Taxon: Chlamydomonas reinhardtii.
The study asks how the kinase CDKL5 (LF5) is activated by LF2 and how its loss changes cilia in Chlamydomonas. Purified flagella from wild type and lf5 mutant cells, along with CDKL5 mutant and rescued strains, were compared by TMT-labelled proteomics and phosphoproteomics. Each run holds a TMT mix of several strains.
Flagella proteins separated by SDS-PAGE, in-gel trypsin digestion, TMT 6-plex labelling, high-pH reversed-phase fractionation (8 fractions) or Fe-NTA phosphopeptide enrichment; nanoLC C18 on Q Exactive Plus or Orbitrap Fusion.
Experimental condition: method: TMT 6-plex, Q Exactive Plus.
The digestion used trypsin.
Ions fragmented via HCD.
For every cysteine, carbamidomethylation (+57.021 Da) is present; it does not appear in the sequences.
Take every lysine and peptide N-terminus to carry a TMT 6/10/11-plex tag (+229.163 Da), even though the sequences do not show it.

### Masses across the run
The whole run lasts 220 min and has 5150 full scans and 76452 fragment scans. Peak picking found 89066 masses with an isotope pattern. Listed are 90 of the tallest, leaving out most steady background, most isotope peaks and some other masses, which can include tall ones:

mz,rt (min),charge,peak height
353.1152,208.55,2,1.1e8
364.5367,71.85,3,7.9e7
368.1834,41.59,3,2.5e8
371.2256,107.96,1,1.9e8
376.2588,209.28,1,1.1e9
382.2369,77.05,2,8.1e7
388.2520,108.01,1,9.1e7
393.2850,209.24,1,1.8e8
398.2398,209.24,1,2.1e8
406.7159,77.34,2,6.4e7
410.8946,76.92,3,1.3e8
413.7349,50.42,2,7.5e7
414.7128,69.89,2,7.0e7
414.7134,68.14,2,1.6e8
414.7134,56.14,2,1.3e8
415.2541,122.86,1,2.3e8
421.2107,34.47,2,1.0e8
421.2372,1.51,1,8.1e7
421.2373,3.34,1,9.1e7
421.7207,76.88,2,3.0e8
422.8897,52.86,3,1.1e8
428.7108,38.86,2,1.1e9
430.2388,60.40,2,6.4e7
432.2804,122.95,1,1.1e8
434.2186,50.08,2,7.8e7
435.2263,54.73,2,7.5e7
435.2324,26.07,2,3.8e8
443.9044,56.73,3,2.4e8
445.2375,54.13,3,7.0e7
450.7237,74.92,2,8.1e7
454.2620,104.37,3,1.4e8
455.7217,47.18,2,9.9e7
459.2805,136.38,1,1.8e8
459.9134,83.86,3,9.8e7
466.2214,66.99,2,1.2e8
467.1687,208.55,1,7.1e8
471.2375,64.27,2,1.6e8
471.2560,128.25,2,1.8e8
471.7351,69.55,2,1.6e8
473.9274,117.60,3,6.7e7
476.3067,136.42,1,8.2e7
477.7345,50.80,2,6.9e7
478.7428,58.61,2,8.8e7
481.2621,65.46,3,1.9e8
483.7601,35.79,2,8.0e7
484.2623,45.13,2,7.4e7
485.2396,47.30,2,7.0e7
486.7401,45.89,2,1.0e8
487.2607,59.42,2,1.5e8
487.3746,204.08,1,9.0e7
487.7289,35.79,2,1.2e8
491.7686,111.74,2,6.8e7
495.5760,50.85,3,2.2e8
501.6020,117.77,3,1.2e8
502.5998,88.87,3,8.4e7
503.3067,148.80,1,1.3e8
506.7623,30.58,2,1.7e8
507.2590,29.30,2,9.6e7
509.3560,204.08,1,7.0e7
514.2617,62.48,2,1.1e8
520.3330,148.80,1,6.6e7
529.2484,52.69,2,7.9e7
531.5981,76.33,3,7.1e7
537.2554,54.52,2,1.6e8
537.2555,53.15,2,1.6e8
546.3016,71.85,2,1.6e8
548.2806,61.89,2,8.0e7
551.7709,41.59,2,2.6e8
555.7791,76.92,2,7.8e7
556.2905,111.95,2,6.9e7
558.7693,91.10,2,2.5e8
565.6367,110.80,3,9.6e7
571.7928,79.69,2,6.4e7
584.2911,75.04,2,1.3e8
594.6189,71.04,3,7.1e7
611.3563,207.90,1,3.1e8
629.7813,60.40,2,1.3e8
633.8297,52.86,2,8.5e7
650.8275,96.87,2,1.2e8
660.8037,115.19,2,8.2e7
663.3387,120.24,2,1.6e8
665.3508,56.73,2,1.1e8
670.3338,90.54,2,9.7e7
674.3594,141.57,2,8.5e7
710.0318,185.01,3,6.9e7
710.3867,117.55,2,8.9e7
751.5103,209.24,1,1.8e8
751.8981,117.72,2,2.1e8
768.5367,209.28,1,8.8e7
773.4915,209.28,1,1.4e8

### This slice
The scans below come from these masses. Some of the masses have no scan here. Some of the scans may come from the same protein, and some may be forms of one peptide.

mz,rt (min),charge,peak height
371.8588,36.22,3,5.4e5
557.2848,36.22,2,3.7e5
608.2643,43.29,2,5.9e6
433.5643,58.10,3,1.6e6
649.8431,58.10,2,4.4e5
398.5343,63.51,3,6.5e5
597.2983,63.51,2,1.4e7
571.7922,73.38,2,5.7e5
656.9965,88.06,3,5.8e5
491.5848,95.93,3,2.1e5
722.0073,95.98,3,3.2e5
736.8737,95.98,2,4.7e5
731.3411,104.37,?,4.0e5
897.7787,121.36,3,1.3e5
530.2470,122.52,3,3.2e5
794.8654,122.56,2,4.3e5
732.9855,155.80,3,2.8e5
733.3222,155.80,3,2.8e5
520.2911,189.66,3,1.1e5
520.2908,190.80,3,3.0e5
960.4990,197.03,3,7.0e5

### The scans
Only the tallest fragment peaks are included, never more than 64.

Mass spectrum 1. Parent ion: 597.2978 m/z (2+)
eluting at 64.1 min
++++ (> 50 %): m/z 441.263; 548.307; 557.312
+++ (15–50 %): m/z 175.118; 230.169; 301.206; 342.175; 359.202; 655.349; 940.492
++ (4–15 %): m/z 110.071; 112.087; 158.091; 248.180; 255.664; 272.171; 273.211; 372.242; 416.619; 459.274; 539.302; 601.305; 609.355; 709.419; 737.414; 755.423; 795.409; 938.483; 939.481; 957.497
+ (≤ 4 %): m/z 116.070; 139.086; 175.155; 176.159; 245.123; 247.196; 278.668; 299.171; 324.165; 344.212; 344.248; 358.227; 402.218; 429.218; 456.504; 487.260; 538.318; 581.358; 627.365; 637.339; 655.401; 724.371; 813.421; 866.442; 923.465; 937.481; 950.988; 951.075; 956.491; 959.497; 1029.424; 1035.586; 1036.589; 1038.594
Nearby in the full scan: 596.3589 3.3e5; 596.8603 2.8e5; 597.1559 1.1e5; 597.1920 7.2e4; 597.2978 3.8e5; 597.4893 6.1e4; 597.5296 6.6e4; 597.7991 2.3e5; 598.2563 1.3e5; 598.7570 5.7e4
Sequence: AAS(+79.97)PAQPSR (99%)
From: EF-hand domain-containing protein (CHLRE_07g314800v5, A0A2K3DIL5)
Assignments: 112.087 -> imm R-NH3 | 158.091 -> y1-NH3 | 175.118 -> y1 | 230.169 -> tag ion | 245.123 -> y2-NH3 | 273.211 -> a1 | 301.206 -> b1 | 342.175 -> y3-NH3 | 344.248 -> a2 | 359.202 -> y3 | 372.242 -> b2 | 441.263 -> b3-H3PO4 | 487.260 -> y4 | 538.318 -> b4-H3PO4 | 548.307 -> prec-H3PO4++ | 609.355 -> b5-H3PO4 | 637.339 -> y6-H2O | 655.349 -> y6 | 724.371 -> y7-H3PO4 | 737.414 -> b6-H3PO4 | 795.409 -> y8-H3PO4

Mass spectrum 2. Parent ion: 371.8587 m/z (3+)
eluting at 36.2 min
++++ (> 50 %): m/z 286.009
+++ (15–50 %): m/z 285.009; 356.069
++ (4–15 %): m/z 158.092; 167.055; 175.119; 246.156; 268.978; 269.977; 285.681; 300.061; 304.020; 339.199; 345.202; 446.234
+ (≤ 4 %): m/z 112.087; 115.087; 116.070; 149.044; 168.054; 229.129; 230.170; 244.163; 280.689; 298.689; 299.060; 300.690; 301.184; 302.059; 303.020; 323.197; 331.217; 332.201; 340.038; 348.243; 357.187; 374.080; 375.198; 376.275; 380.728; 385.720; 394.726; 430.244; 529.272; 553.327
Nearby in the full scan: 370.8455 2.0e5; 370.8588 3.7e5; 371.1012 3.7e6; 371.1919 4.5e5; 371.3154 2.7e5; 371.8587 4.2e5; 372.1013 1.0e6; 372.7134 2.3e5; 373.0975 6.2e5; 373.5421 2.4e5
Sequence: TRT(+79.97)AEAR (95%)
From: EF-hand domain-containing protein (CHLRE_07g314800v5, A0A2K3DIL5)
Assignments: 112.087 -> imm R-NH3 | 158.092 -> y1-NH3 | 175.119 -> y1 | 229.129 -> y2-NH3 | 230.170 -> tag ion | 244.163 -> b2++ | 246.156 -> y2 | 285.681 -> b3-H3PO4++ | 331.217 -> b1 | 339.199 -> prec-H3PO4+++ | 357.187 -> y3-H2O | 375.198 -> y3 | 385.720 -> b5-H3PO4++ | 446.234 -> y4 | 529.272 -> y5-H3PO4

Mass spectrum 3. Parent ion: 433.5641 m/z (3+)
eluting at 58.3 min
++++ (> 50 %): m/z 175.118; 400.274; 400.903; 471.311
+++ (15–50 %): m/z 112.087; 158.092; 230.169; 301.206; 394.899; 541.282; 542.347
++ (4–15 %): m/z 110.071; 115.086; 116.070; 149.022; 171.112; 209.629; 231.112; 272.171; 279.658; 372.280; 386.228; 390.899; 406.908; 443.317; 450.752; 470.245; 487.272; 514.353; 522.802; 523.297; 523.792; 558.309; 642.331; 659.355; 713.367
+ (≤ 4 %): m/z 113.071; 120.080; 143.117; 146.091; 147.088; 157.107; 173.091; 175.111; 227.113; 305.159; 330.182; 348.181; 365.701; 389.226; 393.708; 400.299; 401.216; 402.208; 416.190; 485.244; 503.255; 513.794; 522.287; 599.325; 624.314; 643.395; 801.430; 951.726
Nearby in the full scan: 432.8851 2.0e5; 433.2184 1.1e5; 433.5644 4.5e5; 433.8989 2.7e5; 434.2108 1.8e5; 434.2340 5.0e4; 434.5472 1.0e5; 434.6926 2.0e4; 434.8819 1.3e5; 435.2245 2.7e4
Sequence: AVAATAS(+79.97)SRR (85%); alternatively AVAATASS(+79.97)RR (15%)
These differ only in where the modification sits.
From: Uncharacterized protein (CHLRE_16g654800v5, A0A2K3CT47)
Assignments (best match): 112.087 -> imm R-NH3 | 143.117 -> internal VA-CO | 157.107 -> y1-H2O | 158.092 -> y1-NH3 | 171.112 -> internal VA | 173.091 -> internal AT | 175.118 -> y1 | 209.629 -> y3++ | 230.169 -> tag ion | 279.658 -> y5-H3PO4++ | 301.206 -> b1 | 330.182 -> y6-H3PO4++ | 365.701 -> y7-H3PO4++ | 372.280 -> a2 | 400.274 -> b2 | 400.903 -> prec-H3PO4+++ | 401.216 -> y8-H3PO4++ | 443.317 -> a3 | 450.752 -> y9-H3PO4++ | 471.311 -> b3 | 487.272 -> y4-H3PO4 | 513.794 -> b9-H3PO4++ | 514.353 -> a4 | 542.347 -> b4 | 558.309 -> y5-H3PO4 | 643.395 -> b5 | 659.355 -> y6-H3PO4 | 801.430 -> y8-H3PO4

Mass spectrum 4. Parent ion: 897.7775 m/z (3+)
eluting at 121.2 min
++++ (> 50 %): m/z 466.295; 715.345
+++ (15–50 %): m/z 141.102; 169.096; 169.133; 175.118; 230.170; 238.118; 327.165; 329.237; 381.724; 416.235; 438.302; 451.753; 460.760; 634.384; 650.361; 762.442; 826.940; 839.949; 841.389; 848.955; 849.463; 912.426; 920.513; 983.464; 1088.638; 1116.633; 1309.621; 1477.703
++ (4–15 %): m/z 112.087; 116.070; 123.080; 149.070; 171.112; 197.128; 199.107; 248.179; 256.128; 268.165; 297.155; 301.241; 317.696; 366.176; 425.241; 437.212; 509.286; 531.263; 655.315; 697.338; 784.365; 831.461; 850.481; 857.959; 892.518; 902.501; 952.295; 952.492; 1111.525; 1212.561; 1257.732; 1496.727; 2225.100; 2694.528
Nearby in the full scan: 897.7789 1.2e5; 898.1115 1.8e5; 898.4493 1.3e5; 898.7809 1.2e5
Sequence: VHPAQSAPVPAPTGAAAGS(+79.97)PSGGGGQR (99%)
From: Uncharacterized protein (CHLRE_09g400300v5, A0A2K3DCV9)
Assignments: 112.087 -> imm R-NH3 | 141.102 -> internal PA-CO | 169.096 -> internal PA | 169.133 -> internal PV-CO | 171.112 -> internal PT-CO | 175.118 -> y1 | 197.128 -> internal PV | 199.107 -> internal PT | 230.170 -> tag ion | 238.118 -> internal SAP-H2O | 256.128 -> internal SAP | 268.165 -> internal APV | 297.155 -> internal PAQ | 301.241 -> a1 | 317.696 -> b4++ | 327.165 -> internal APTG | 329.237 -> b1 | 381.724 -> b5++ | 416.235 -> b6-H2O++ | 425.241 -> b6++ | 438.302 -> a2 | 451.753 -> b7-H2O++ | 460.760 -> b7++ | 466.295 -> b2 | 509.286 -> b8++ | 531.263 -> y6 | 634.384 -> b4 | 655.315 -> y16-H3PO4++ | 697.338 -> y8-H2O | 715.345 -> y8 | 762.442 -> b5 | 784.365 -> y9-H3PO4 | 831.461 -> b6-H2O | 841.389 -> y10-H3PO4 | 892.518 -> a7 | 902.501 -> b7-H2O | 912.426 -> y11-H3PO4 | 920.513 -> b7 | 983.464 -> y12-H3PO4 | 1088.638 -> a9 | 1111.525 -> y14-H3PO4 | 1116.633 -> b9 | 1212.561 -> y15-H3PO4 | 1309.621 -> y16-H3PO4 | 1477.703 -> y18-H3PO4

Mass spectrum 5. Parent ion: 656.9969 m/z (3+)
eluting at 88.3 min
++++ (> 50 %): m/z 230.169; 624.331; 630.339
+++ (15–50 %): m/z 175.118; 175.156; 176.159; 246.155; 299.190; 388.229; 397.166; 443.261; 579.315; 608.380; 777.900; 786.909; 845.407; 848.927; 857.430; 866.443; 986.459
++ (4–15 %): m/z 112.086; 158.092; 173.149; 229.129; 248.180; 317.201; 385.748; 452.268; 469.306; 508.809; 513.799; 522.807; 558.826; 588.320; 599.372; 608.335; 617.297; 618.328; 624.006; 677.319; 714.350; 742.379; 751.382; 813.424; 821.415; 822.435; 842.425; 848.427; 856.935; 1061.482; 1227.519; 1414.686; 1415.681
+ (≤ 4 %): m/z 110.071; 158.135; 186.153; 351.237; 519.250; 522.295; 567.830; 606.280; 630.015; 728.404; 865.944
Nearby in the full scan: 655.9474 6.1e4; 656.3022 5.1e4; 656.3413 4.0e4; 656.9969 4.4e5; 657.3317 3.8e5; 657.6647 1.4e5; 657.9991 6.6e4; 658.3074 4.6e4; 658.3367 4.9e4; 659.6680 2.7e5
Sequence: S(+79.97)PGKSEPAASSGEAR (98%)
From: Uncharacterized protein (CHLRE_16g654800v5, A0A2K3CT47)
Assignments: 112.086 -> imm R-NH3 | 158.092 -> y1-NH3 | 175.118 -> y1 | 229.129 -> y2-NH3 | 230.169 -> tag ion | 246.155 -> y2 | 397.166 -> b1 | 513.799 -> b6-H3PO4++ | 519.250 -> y5 | 599.372 -> internal PGKS | 606.280 -> y6 | 624.331 -> prec-H3PO4+++ | 677.319 -> y7 | 777.900 -> y14-H2O++ | 786.909 -> y14++ | 813.424 -> b13-H3PO4++ | 845.407 -> y9 | 1061.482 -> y11

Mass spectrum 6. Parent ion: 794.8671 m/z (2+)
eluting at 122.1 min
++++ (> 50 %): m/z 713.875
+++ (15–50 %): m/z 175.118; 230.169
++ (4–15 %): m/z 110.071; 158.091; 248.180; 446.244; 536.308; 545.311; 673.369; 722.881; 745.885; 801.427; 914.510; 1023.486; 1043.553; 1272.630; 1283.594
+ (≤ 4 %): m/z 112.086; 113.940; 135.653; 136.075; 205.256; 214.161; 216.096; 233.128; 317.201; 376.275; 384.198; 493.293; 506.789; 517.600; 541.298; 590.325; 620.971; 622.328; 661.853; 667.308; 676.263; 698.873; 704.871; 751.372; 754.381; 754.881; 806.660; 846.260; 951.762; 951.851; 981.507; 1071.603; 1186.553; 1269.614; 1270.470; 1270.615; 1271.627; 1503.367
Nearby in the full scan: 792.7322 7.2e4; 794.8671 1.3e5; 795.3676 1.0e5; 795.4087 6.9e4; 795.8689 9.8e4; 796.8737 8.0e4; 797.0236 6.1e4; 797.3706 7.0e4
Sequence: SEVQQLEGS(+79.97)M(+15.99)R (99%)
From: EF-hand domain-containing protein (CHLRE_07g314800v5, A0A2K3DIL5)
Assignments: 112.086 -> imm R-NH3 | 158.091 -> y1-NH3 | 175.118 -> y1 | 230.169 -> tag ion | 317.201 -> b1 | 446.244 -> b2 | 545.311 -> b3 | 673.369 -> b4 | 801.427 -> b5 | 914.510 -> b6 | 1043.553 -> b7

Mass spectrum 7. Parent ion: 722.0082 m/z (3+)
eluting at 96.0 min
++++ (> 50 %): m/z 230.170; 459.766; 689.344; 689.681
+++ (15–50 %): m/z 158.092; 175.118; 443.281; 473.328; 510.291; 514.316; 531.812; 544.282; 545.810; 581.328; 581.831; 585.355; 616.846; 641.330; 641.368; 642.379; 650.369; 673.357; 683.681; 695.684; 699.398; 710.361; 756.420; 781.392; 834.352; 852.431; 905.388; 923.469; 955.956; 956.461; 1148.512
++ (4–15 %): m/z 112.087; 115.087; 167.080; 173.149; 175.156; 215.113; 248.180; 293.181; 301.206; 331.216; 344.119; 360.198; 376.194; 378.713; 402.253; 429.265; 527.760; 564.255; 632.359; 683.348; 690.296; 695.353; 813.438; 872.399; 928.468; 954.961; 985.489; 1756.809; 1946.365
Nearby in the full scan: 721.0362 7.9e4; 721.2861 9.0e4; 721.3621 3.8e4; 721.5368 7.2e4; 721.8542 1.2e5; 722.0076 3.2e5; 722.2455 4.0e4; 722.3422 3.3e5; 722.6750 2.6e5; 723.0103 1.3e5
Sequence: AAAAAGGGGDGSAAAAS(+79.97)PPASNR (99%)
From: Uncharacterized protein (CHLRE_02g096551v5, A0A2K3E1X1)
Assignments: 112.087 -> imm R-NH3 | 158.092 -> y1-NH3 | 175.118 -> y1 | 215.113 -> y4-H2O++ | 230.170 -> tag ion | 301.206 -> b1 | 376.194 -> y3 | 443.281 -> b3 | 514.316 -> b4 | 544.282 -> y5 | 585.355 -> b5 | 641.330 -> y6 | 642.379 -> b6 | 689.344 -> prec-H3PO4+++ | 689.681 -> prec-H3PO4+++ 13C | 699.398 -> b7 | 710.361 -> y7-H3PO4 | 756.420 -> b8 | 781.392 -> y8-H3PO4 | 813.438 -> b9 | 852.431 -> y9-H3PO4 | 923.469 -> y10-H3PO4 | 928.468 -> b10 | 985.489 -> b11

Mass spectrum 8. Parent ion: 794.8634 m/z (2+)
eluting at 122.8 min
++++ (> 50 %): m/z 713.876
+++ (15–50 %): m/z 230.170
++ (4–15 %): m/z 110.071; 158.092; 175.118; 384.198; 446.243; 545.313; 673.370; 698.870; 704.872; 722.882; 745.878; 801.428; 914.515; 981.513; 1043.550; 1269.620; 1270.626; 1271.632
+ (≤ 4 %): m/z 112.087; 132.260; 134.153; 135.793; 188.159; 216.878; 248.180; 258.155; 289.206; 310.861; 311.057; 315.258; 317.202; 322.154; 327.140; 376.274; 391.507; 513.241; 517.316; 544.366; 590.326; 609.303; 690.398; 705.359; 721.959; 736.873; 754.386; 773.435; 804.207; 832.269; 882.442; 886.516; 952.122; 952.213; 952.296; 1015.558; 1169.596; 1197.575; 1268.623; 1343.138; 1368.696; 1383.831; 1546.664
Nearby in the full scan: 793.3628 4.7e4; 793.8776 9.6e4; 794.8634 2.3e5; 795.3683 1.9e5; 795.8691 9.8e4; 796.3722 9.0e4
Same precursor as scan 6. Shared peaks include scan 6's b1, b2, b3, b4, b5, b6, b7 and y1.
Sequence: SEVQQLEGS(+79.97)M(+15.99)R (99%)
From: EF-hand domain-containing protein (CHLRE_07g314800v5, A0A2K3DIL5)
Assignments: 112.087 -> imm R-NH3 | 158.092 -> y1-NH3 | 175.118 -> y1 | 230.170 -> tag ion | 258.155 -> y2-CH4SO | 289.206 -> a1 | 317.202 -> b1 | 322.154 -> y2 | 446.243 -> b2 | 517.316 -> a3 | 545.313 -> b3 | 673.370 -> b4 | 745.878 -> prec-H3PO4++ | 773.435 -> a5 | 801.428 -> b5 | 886.516 -> a6 | 914.515 -> b6 | 1015.558 -> a7 | 1043.550 -> b7 | 1169.596 -> b9-H3PO4

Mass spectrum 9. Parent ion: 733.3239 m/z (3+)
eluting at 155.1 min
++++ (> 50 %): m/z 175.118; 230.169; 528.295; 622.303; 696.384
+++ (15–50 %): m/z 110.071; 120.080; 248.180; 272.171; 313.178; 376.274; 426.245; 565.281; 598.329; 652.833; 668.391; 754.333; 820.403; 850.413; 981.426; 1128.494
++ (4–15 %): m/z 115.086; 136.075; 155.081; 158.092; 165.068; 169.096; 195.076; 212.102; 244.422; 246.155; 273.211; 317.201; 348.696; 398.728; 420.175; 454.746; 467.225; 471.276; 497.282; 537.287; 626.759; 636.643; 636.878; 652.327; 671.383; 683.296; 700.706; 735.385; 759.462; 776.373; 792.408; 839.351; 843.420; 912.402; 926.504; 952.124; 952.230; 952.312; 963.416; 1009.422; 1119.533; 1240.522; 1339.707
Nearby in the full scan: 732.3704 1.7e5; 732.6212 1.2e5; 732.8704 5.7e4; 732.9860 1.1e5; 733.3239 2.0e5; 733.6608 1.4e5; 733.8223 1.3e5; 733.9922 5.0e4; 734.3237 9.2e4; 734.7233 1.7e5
Sequence: SPGGPAM(+15.99)QFS(+79.97)GTASEYER picked at isotope +1 (95%); alternatively SPGGPAM(+15.99)QFSGT(+79.97)ASEYER picked at isotope +1 (5%)
These differ only in where the modification sits.
From: Uncharacterized protein (CHLRE_16g654800v5, A0A2K3CT47)
Assignments (best match): 120.080 -> imm F | 136.075 -> imm Y | 158.092 -> y1-NH3 | 175.118 -> y1 | 212.102 -> internal PGG | 230.169 -> tag ion | 317.201 -> b1 | 467.225 -> y3 | 471.276 -> b3 | 528.295 -> b4 | 668.391 -> a6 | 683.296 -> y5 | 696.384 -> b6 | 754.333 -> y6 | 843.420 -> b7 | 912.402 -> y8 | 981.426 -> y9-H3PO4 | 1128.494 -> y10-H3PO4

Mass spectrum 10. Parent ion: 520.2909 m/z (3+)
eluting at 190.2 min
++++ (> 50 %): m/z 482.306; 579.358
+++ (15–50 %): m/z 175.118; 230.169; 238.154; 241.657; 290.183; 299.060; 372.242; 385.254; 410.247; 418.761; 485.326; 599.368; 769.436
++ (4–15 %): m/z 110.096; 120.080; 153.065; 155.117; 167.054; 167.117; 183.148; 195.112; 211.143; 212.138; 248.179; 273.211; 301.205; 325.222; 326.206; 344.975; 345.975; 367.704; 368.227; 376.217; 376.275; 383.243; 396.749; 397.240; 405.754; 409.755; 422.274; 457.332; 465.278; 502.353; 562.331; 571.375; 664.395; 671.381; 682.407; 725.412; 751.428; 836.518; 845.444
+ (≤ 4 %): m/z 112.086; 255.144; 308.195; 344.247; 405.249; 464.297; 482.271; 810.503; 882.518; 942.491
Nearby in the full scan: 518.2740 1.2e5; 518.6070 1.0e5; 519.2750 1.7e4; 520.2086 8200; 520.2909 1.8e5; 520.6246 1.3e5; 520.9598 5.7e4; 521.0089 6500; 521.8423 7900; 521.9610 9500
Sequence: AALNTS(+79.97)LPPPIR (60%); alternatively AALNT(+79.97)SLPPPIR (35%)
These differ only in where the modification sits.
From: EF-hand domain-containing protein (CHLRE_07g314800v5, A0A2K3DIL5)
Assignments (best match): 112.086 -> imm R-NH3 | 167.117 -> internal PP-CO | 175.118 -> y1 | 183.148 -> internal LP-CO | 195.112 -> internal PP | 211.143 -> internal LP | 230.169 -> tag ion | 241.657 -> y4++ | 273.211 -> a1 | 290.183 -> y5++ | 301.205 -> b1 | 308.195 -> internal LPP | 344.247 -> a2 | 368.227 -> y3-NH3 | 372.242 -> b2 | 385.254 -> y3 | 405.249 -> internal LPPP | 457.332 -> a3 | 464.297 -> y4-H2O | 465.278 -> y4-NH3 | 482.306 -> y4 | 485.326 -> b3 | 562.331 -> y5-NH3 | 571.375 -> a4 | 579.358 -> y5 | 599.368 -> b4 | 682.407 -> b5-H2O | 769.436 -> b6-H3PO4 | 882.518 -> b7-H3PO4

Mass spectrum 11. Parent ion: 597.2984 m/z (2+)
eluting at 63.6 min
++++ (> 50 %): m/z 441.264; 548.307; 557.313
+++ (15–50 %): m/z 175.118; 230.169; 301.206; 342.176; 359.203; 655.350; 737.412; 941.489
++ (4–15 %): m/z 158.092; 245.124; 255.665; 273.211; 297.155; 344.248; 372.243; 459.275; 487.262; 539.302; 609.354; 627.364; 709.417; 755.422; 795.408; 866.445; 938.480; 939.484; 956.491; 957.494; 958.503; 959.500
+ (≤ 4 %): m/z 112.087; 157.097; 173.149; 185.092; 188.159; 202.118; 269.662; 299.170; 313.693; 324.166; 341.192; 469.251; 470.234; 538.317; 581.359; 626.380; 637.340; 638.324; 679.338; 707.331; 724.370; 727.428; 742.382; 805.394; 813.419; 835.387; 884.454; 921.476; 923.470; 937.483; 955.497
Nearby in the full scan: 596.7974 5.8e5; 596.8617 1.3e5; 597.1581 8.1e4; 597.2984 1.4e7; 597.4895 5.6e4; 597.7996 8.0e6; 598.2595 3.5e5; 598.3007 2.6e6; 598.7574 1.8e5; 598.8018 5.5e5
The same precursor as scan 1. The peaks in common include that scan's b1, b2, y1, y3, y4 and y6.
Sequence: AAS(+79.97)PAQPSR (99%)
From: EF-hand domain-containing protein (CHLRE_07g314800v5, A0A2K3DIL5)
Assignments: 112.087 -> imm R-NH3 | 157.097 -> internal PS-CO | 158.092 -> y1-NH3 | 175.118 -> y1 | 185.092 -> internal PS | 230.169 -> tag ion | 245.124 -> y2-NH3 | 273.211 -> a1 | 297.155 -> internal PAQ | 301.206 -> b1 | 341.192 -> y3-H2O | 342.176 -> y3-NH3 | 344.248 -> a2 | 359.203 -> y3 | 372.243 -> b2 | 441.264 -> b3-H3PO4 | 469.251 -> y4-H2O | 470.234 -> y4-NH3 | 487.262 -> y4 | 538.317 -> b4-H3PO4 | 548.307 -> prec-H3PO4++ | 609.354 -> b5-H3PO4 | 637.340 -> y6-H2O | 638.324 -> y6-NH3 | 655.350 -> y6 | 679.338 -> a5 | 707.331 -> b5 | 724.370 -> y7-H3PO4 | 737.412 -> b6-H3PO4 | 795.408 -> y8-H3PO4 | 835.387 -> b6

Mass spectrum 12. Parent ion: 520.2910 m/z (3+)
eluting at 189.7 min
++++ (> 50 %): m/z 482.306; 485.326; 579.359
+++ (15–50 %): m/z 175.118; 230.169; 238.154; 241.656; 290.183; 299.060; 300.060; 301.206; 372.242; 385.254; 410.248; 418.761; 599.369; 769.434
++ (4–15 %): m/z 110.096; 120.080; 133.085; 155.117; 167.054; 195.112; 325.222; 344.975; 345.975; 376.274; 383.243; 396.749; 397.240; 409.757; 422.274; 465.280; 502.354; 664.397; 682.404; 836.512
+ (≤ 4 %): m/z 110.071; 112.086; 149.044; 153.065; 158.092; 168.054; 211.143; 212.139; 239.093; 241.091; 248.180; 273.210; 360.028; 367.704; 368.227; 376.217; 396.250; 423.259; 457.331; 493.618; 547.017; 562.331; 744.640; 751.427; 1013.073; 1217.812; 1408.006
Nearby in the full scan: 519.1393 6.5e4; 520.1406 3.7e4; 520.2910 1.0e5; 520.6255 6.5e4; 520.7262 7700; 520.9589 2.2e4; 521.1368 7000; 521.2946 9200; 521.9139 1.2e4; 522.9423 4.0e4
Sequence: AALNTS(+79.97)LPPPIR (65%); alternatively AALNT(+79.97)SLPPPIR (35%)
These differ only in where the modification sits.
From: EF-hand domain-containing protein (CHLRE_07g314800v5, A0A2K3DIL5)
Assignments (best match): 112.086 -> imm R-NH3 | 158.092 -> y1-NH3 | 175.118 -> y1 | 195.112 -> internal PP | 211.143 -> internal LP | 230.169 -> tag ion | 241.656 -> y4++ | 273.210 -> a1 | 290.183 -> y5++ | 301.206 -> b1 | 368.227 -> y3-NH3 | 372.242 -> b2 | 385.254 -> y3 | 457.331 -> a3 | 465.280 -> y4-NH3 | 482.306 -> y4 | 485.326 -> b3 | 562.331 -> y5-NH3 | 579.359 -> y5 | 599.369 -> b4 | 682.404 -> b5-H2O | 769.434 -> b6-H3PO4

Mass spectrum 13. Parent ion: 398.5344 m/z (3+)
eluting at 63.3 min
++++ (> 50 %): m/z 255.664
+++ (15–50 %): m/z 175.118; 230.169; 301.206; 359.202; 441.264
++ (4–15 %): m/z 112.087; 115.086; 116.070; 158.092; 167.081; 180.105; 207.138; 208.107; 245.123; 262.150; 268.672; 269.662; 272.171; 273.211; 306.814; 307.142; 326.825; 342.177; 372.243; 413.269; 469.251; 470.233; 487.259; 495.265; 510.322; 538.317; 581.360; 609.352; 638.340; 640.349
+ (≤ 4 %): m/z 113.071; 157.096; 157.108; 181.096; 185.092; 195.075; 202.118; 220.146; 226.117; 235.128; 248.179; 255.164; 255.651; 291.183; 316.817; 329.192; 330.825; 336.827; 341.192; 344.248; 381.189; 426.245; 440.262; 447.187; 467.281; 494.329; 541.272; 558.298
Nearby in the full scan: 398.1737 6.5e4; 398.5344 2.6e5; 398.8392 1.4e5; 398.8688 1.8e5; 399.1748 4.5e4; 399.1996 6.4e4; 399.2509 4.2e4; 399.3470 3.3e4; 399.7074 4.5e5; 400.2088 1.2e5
The same neutral mass as scan 1, at another charge. Recurring here: scan 1's b1, b2, y1, y3 and y4.
Sequence: AAS(+79.97)PAQPSR (99%)
From: EF-hand domain-containing protein (CHLRE_07g314800v5, A0A2K3DIL5)
Assignments: 112.087 -> imm R-NH3 | 157.096 -> internal PS-CO | 157.108 -> y1-H2O | 158.092 -> y1-NH3 | 167.081 -> internal PS-H2O | 175.118 -> y1 | 180.105 -> y3++ | 185.092 -> internal PS | 226.117 -> internal QP | 230.169 -> tag ion | 235.128 -> y4-H2O++ | 245.123 -> y2-NH3 | 262.150 -> y2 | 273.211 -> a1 | 301.206 -> b1 | 341.192 -> y3-H2O | 342.177 -> y3-NH3 | 344.248 -> a2 | 359.202 -> y3 | 372.243 -> b2 | 441.264 -> b3-H3PO4 | 469.251 -> y4-H2O | 470.233 -> y4-NH3 | 487.259 -> y4 | 538.317 -> b4-H3PO4 | 541.272 -> y5-NH3 | 558.298 -> y5 | 609.352 -> b5-H3PO4

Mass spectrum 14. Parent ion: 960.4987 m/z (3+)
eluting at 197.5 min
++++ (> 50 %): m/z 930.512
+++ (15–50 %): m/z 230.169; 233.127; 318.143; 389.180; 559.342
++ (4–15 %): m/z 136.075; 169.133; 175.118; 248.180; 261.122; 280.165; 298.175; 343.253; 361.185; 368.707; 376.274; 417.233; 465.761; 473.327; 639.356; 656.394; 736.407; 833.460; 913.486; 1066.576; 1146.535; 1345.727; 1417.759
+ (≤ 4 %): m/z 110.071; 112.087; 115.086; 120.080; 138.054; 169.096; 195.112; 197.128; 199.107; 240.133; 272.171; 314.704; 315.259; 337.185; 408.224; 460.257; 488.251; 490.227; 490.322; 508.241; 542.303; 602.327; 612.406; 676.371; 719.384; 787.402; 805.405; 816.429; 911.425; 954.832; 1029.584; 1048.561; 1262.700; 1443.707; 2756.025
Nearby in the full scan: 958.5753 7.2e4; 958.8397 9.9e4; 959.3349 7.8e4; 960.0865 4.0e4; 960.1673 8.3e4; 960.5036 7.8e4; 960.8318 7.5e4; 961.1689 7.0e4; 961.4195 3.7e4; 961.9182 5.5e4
Sequence: IFS(+79.97)PPPSEPVTPYGAVPPPPAAAGPR picked at isotope +1 (98%)
From: Uncharacterized protein (CHLRE_16g654800v5, A0A2K3CT47)
Assignments: 112.087 -> imm R-NH3 | 120.080 -> imm F | 136.075 -> imm Y | 169.096 -> internal PA | 169.133 -> internal PV-CO | 175.118 -> y1 | 195.112 -> internal PP | 197.128 -> internal PV | 199.107 -> internal TP | 230.169 -> tag ion | 233.127 -> internal PY-CO | 240.133 -> internal PAA | 261.122 -> internal PY | 272.171 -> y2 | 280.165 -> internal PVT-H2O | 298.175 -> internal PVT | 315.259 -> a1 | 318.143 -> internal PYG | 337.185 -> internal PPAA | 343.253 -> b1 | 368.707 -> y8++ | 389.180 -> internal PYGA | 408.224 -> internal PPAAA | 417.233 -> y9++ | 460.257 -> internal PPPPA | 465.761 -> y10++ | 488.251 -> internal PYGAV | 490.322 -> b2 | 508.241 -> internal PPPSE | 542.303 -> y6 | 559.342 -> b3-H3PO4 | 639.356 -> y7 | 656.394 -> b4-H3PO4 | 719.384 -> y8-NH3 | 736.407 -> y8 | 816.429 -> y9-NH3 | 833.460 -> y9 | 913.486 -> y10-NH3 | 930.512 -> y10 | 1029.584 -> y11 | 1066.576 -> b8-H3PO4 | 1146.535 -> b8-H2O | 1262.700 -> b10-H3PO4 | 1417.759 -> y15 | 1443.707 -> b11-H2O

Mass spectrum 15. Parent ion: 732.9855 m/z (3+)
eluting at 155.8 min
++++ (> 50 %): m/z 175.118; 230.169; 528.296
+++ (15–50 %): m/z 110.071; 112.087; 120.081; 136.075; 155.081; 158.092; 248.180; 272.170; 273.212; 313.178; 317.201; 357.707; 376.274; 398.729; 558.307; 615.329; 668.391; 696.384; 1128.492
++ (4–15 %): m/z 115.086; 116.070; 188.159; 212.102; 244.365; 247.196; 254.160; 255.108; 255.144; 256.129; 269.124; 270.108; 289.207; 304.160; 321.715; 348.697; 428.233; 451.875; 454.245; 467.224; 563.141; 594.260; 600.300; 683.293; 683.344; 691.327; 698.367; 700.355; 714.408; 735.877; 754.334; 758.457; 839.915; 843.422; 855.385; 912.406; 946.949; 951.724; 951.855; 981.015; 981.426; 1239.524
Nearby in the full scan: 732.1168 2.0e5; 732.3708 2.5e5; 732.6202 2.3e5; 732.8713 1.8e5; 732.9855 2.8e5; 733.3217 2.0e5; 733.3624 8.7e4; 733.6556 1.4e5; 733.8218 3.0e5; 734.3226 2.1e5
Sequence: SPGGPAM(+15.99)QFS(+79.97)GTASEYER (98%)
From: Uncharacterized protein (CHLRE_16g654800v5, A0A2K3CT47)
Assignments: 112.087 -> imm R-NH3 | 120.081 -> imm F | 136.075 -> imm Y | 158.092 -> y1-NH3 | 175.118 -> y1 | 212.102 -> internal PGG | 230.169 -> tag ion | 289.207 -> a1 | 304.160 -> y2 | 317.201 -> b1 | 467.224 -> y3 | 528.296 -> b4 | 668.391 -> a6 | 683.293 -> y5 | 696.384 -> b6 | 754.334 -> y6 | 843.422 -> b7 | 855.385 -> y7 | 912.406 -> y8 | 981.426 -> y9-H3PO4 | 1128.492 -> y10-H3PO4

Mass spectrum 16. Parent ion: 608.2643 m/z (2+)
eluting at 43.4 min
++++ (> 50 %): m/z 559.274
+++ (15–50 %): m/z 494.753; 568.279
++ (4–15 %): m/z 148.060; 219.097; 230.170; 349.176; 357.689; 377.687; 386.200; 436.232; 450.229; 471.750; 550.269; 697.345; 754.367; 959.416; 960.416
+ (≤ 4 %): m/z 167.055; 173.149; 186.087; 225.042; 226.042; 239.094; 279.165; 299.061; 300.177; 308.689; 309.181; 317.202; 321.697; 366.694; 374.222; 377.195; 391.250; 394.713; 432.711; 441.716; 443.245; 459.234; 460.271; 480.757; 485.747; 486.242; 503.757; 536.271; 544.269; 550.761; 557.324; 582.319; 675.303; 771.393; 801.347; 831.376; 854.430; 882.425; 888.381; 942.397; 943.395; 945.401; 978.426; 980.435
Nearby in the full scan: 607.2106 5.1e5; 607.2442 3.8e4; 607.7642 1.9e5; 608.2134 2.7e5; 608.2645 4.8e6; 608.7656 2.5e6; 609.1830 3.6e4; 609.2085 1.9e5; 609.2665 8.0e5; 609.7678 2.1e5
Sequence: SGS(+79.97)RDGQAE (99%)
From: EF-hand domain-containing protein (CHLRE_07g314800v5, A0A2K3DIL5)
Assignments: 148.060 -> y1 | 186.087 -> internal GQ | 219.097 -> y2 | 230.170 -> tag ion | 300.177 -> b4-H3PO4++ | 317.202 -> b1 | 357.689 -> b5-H3PO4++ | 374.222 -> b2 | 386.200 -> b6-H3PO4++ | 443.245 -> b3-H3PO4 | 450.229 -> b7-H3PO4++ | 485.747 -> b8-H3PO4++ | 559.274 -> prec-H3PO4++ | 675.303 -> y6 | 771.393 -> b6-H3PO4 | 801.347 -> y8-H3PO4

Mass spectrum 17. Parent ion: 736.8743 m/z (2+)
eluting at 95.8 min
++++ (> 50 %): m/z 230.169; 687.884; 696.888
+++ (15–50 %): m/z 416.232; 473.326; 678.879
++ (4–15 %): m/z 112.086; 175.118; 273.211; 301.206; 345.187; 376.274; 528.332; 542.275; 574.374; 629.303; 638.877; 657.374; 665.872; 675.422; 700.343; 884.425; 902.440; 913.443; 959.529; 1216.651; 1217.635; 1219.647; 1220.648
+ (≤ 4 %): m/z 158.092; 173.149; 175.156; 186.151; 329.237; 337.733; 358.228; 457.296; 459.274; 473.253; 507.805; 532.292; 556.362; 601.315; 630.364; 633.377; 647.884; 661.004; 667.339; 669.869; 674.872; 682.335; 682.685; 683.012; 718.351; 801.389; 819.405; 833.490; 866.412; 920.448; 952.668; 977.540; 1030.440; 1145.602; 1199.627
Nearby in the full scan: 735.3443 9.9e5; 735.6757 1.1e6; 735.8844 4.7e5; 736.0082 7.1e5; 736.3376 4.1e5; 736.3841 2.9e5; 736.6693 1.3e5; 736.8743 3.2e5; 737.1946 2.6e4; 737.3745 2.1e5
Sequence: ADGS(+79.97)SATTPK (95%)
From: Uncharacterized protein (CHLRE_16g654800v5, A0A2K3CT47)
Assignments: 230.169 -> tag ion | 273.211 -> a1 | 301.206 -> b1 | 376.274 -> y1 | 416.232 -> b2 | 473.253 -> b3 | 473.326 -> y2 | 542.275 -> b4-H3PO4 | 556.362 -> y3-H2O | 574.374 -> y3 | 629.303 -> b5-H3PO4 | 675.422 -> y4 | 687.884 -> prec-H3PO4++ | 700.343 -> b6-H3PO4 | 801.389 -> b7-H3PO4 | 833.490 -> y6 | 902.440 -> b8-H3PO4 | 959.529 -> y8-H3PO4

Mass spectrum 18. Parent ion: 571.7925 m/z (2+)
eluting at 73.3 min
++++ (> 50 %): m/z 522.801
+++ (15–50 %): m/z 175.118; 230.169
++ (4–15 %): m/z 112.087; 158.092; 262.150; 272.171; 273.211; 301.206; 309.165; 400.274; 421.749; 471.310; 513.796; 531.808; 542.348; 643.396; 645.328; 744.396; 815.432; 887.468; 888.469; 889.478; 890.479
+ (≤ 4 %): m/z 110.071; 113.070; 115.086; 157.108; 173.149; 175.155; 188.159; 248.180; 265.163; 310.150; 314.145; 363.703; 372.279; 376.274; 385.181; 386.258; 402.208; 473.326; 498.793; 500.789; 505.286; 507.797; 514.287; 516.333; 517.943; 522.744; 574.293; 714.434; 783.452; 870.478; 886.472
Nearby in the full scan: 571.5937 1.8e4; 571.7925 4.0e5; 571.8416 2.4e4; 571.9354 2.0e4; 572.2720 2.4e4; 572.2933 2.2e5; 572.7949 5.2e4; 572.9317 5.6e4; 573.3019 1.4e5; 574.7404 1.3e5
Against scan 3, the neutral mass is about 156.10 Da lighter. The peaks in common include scan 3's b1, b2, b3, b4, b5 and y1.
Sequence: AVAATAS(+79.97)SR (95%); alternatively AVAATASS(+79.97)R (5%)
These differ only in where the modification sits.
From: Uncharacterized protein (CHLRE_16g654800v5, A0A2K3CT47)
Assignments (best match): 112.087 -> imm R-NH3 | 157.108 -> y1-H2O | 158.092 -> y1-NH3 | 175.118 -> y1 | 230.169 -> tag ion | 262.150 -> y2 | 273.211 -> a1 | 301.206 -> b1 | 372.279 -> a2 | 400.274 -> b2 | 402.208 -> y4-H3PO4 | 471.310 -> b3 | 522.801 -> prec-H3PO4++ | 542.348 -> b4 | 574.293 -> y6-H3PO4 | 643.396 -> b5 | 645.328 -> y7-H3PO4 | 714.434 -> b6 | 744.396 -> y8-H3PO4 | 783.452 -> b7-H3PO4 | 870.478 -> b8-H3PO4

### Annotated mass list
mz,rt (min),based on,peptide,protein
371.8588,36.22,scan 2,TRT(+79.97)AEAR,EF-hand domain-containing protein (A0A2K3DIL5)
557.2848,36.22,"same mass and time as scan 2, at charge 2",TRT(+79.97)AEAR,EF-hand domain-containing protein (A0A2K3DIL5)
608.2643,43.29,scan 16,SGS(+79.97)RDGQAE,EF-hand domain-containing protein (A0A2K3DIL5)
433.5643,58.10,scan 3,AVAATAS(+79.97)SRR (site uncertain),Uncharacterized protein (A0A2K3CT47)
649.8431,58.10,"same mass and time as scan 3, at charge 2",AVAATAS(+79.97)SRR (site uncertain),Uncharacterized protein (A0A2K3CT47)
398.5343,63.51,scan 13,AAS(+79.97)PAQPSR,EF-hand domain-containing protein (A0A2K3DIL5)
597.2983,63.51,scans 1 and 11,AAS(+79.97)PAQPSR,EF-hand domain-containing protein (A0A2K3DIL5)
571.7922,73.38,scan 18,AVAATAS(+79.97)SR (site uncertain),Uncharacterized protein (A0A2K3CT47)
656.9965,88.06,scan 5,S(+79.97)PGKSEPAASSGEAR,Uncharacterized protein (A0A2K3CT47)
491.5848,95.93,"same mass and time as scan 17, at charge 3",ADGS(+79.97)SATTPK,Uncharacterized protein (A0A2K3CT47)
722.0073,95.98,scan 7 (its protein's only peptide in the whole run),AAAAAGGGGDGSAAAAS(+79.97)PPASNR,Uncharacterized protein (A0A2K3E1X1) (rests on one peptide)
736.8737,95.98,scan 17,ADGS(+79.97)SATTPK,Uncharacterized protein (A0A2K3CT47)
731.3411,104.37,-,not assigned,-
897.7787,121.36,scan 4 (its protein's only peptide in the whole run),VHPAQSAPVPAPTGAAAGS(+79.97)PSGGGGQR,Uncharacterized protein (A0A2K3DCV9) (rests on one peptide)
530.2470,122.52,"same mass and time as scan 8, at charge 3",SEVQQLEGS(+79.97)M(+15.99)R,EF-hand domain-containing protein (A0A2K3DIL5)
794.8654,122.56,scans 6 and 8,SEVQQLEGS(+79.97)M(+15.99)R,EF-hand domain-containing protein (A0A2K3DIL5)
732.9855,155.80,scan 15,SPGGPAM(+15.99)QFS(+79.97)GTASEYER,Uncharacterized protein (A0A2K3CT47)
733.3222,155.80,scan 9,SPGGPAM(+15.99)QFS(+79.97)GTASEYER picked at isotope +1 (site uncertain),Uncharacterized protein (A0A2K3CT47)
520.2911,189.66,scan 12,AALNTS(+79.97)LPPPIR (site uncertain),EF-hand domain-containing protein (A0A2K3DIL5)
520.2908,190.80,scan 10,AALNTS(+79.97)LPPPIR (site uncertain),EF-hand domain-containing protein (A0A2K3DIL5)
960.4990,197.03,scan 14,IFS(+79.97)PPPSEPVTPYGAVPPPPAAAGPR picked at isotope +1,Uncharacterized protein (A0A2K3CT47)

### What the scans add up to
- Scans 1, 2, 6, 8, 10, 11, 12, 13 and 16: 5 peptides of EF-hand domain-containing protein (CHLRE_07g314800v5, A0A2K3DIL5). These scans cover residues 471-482, 671-681, 1445-1451, 2123-2131 and 2139-2147 of its 2147 residues.
- Scans 3, 5, 9, 14, 15, 17 and 18: 6 peptides of Uncharacterized protein (CHLRE_16g654800v5, A0A2K3CT47). These scans cover residues 147-190, 300-309, 319-333 and 1517-1526 of its 3392 residues.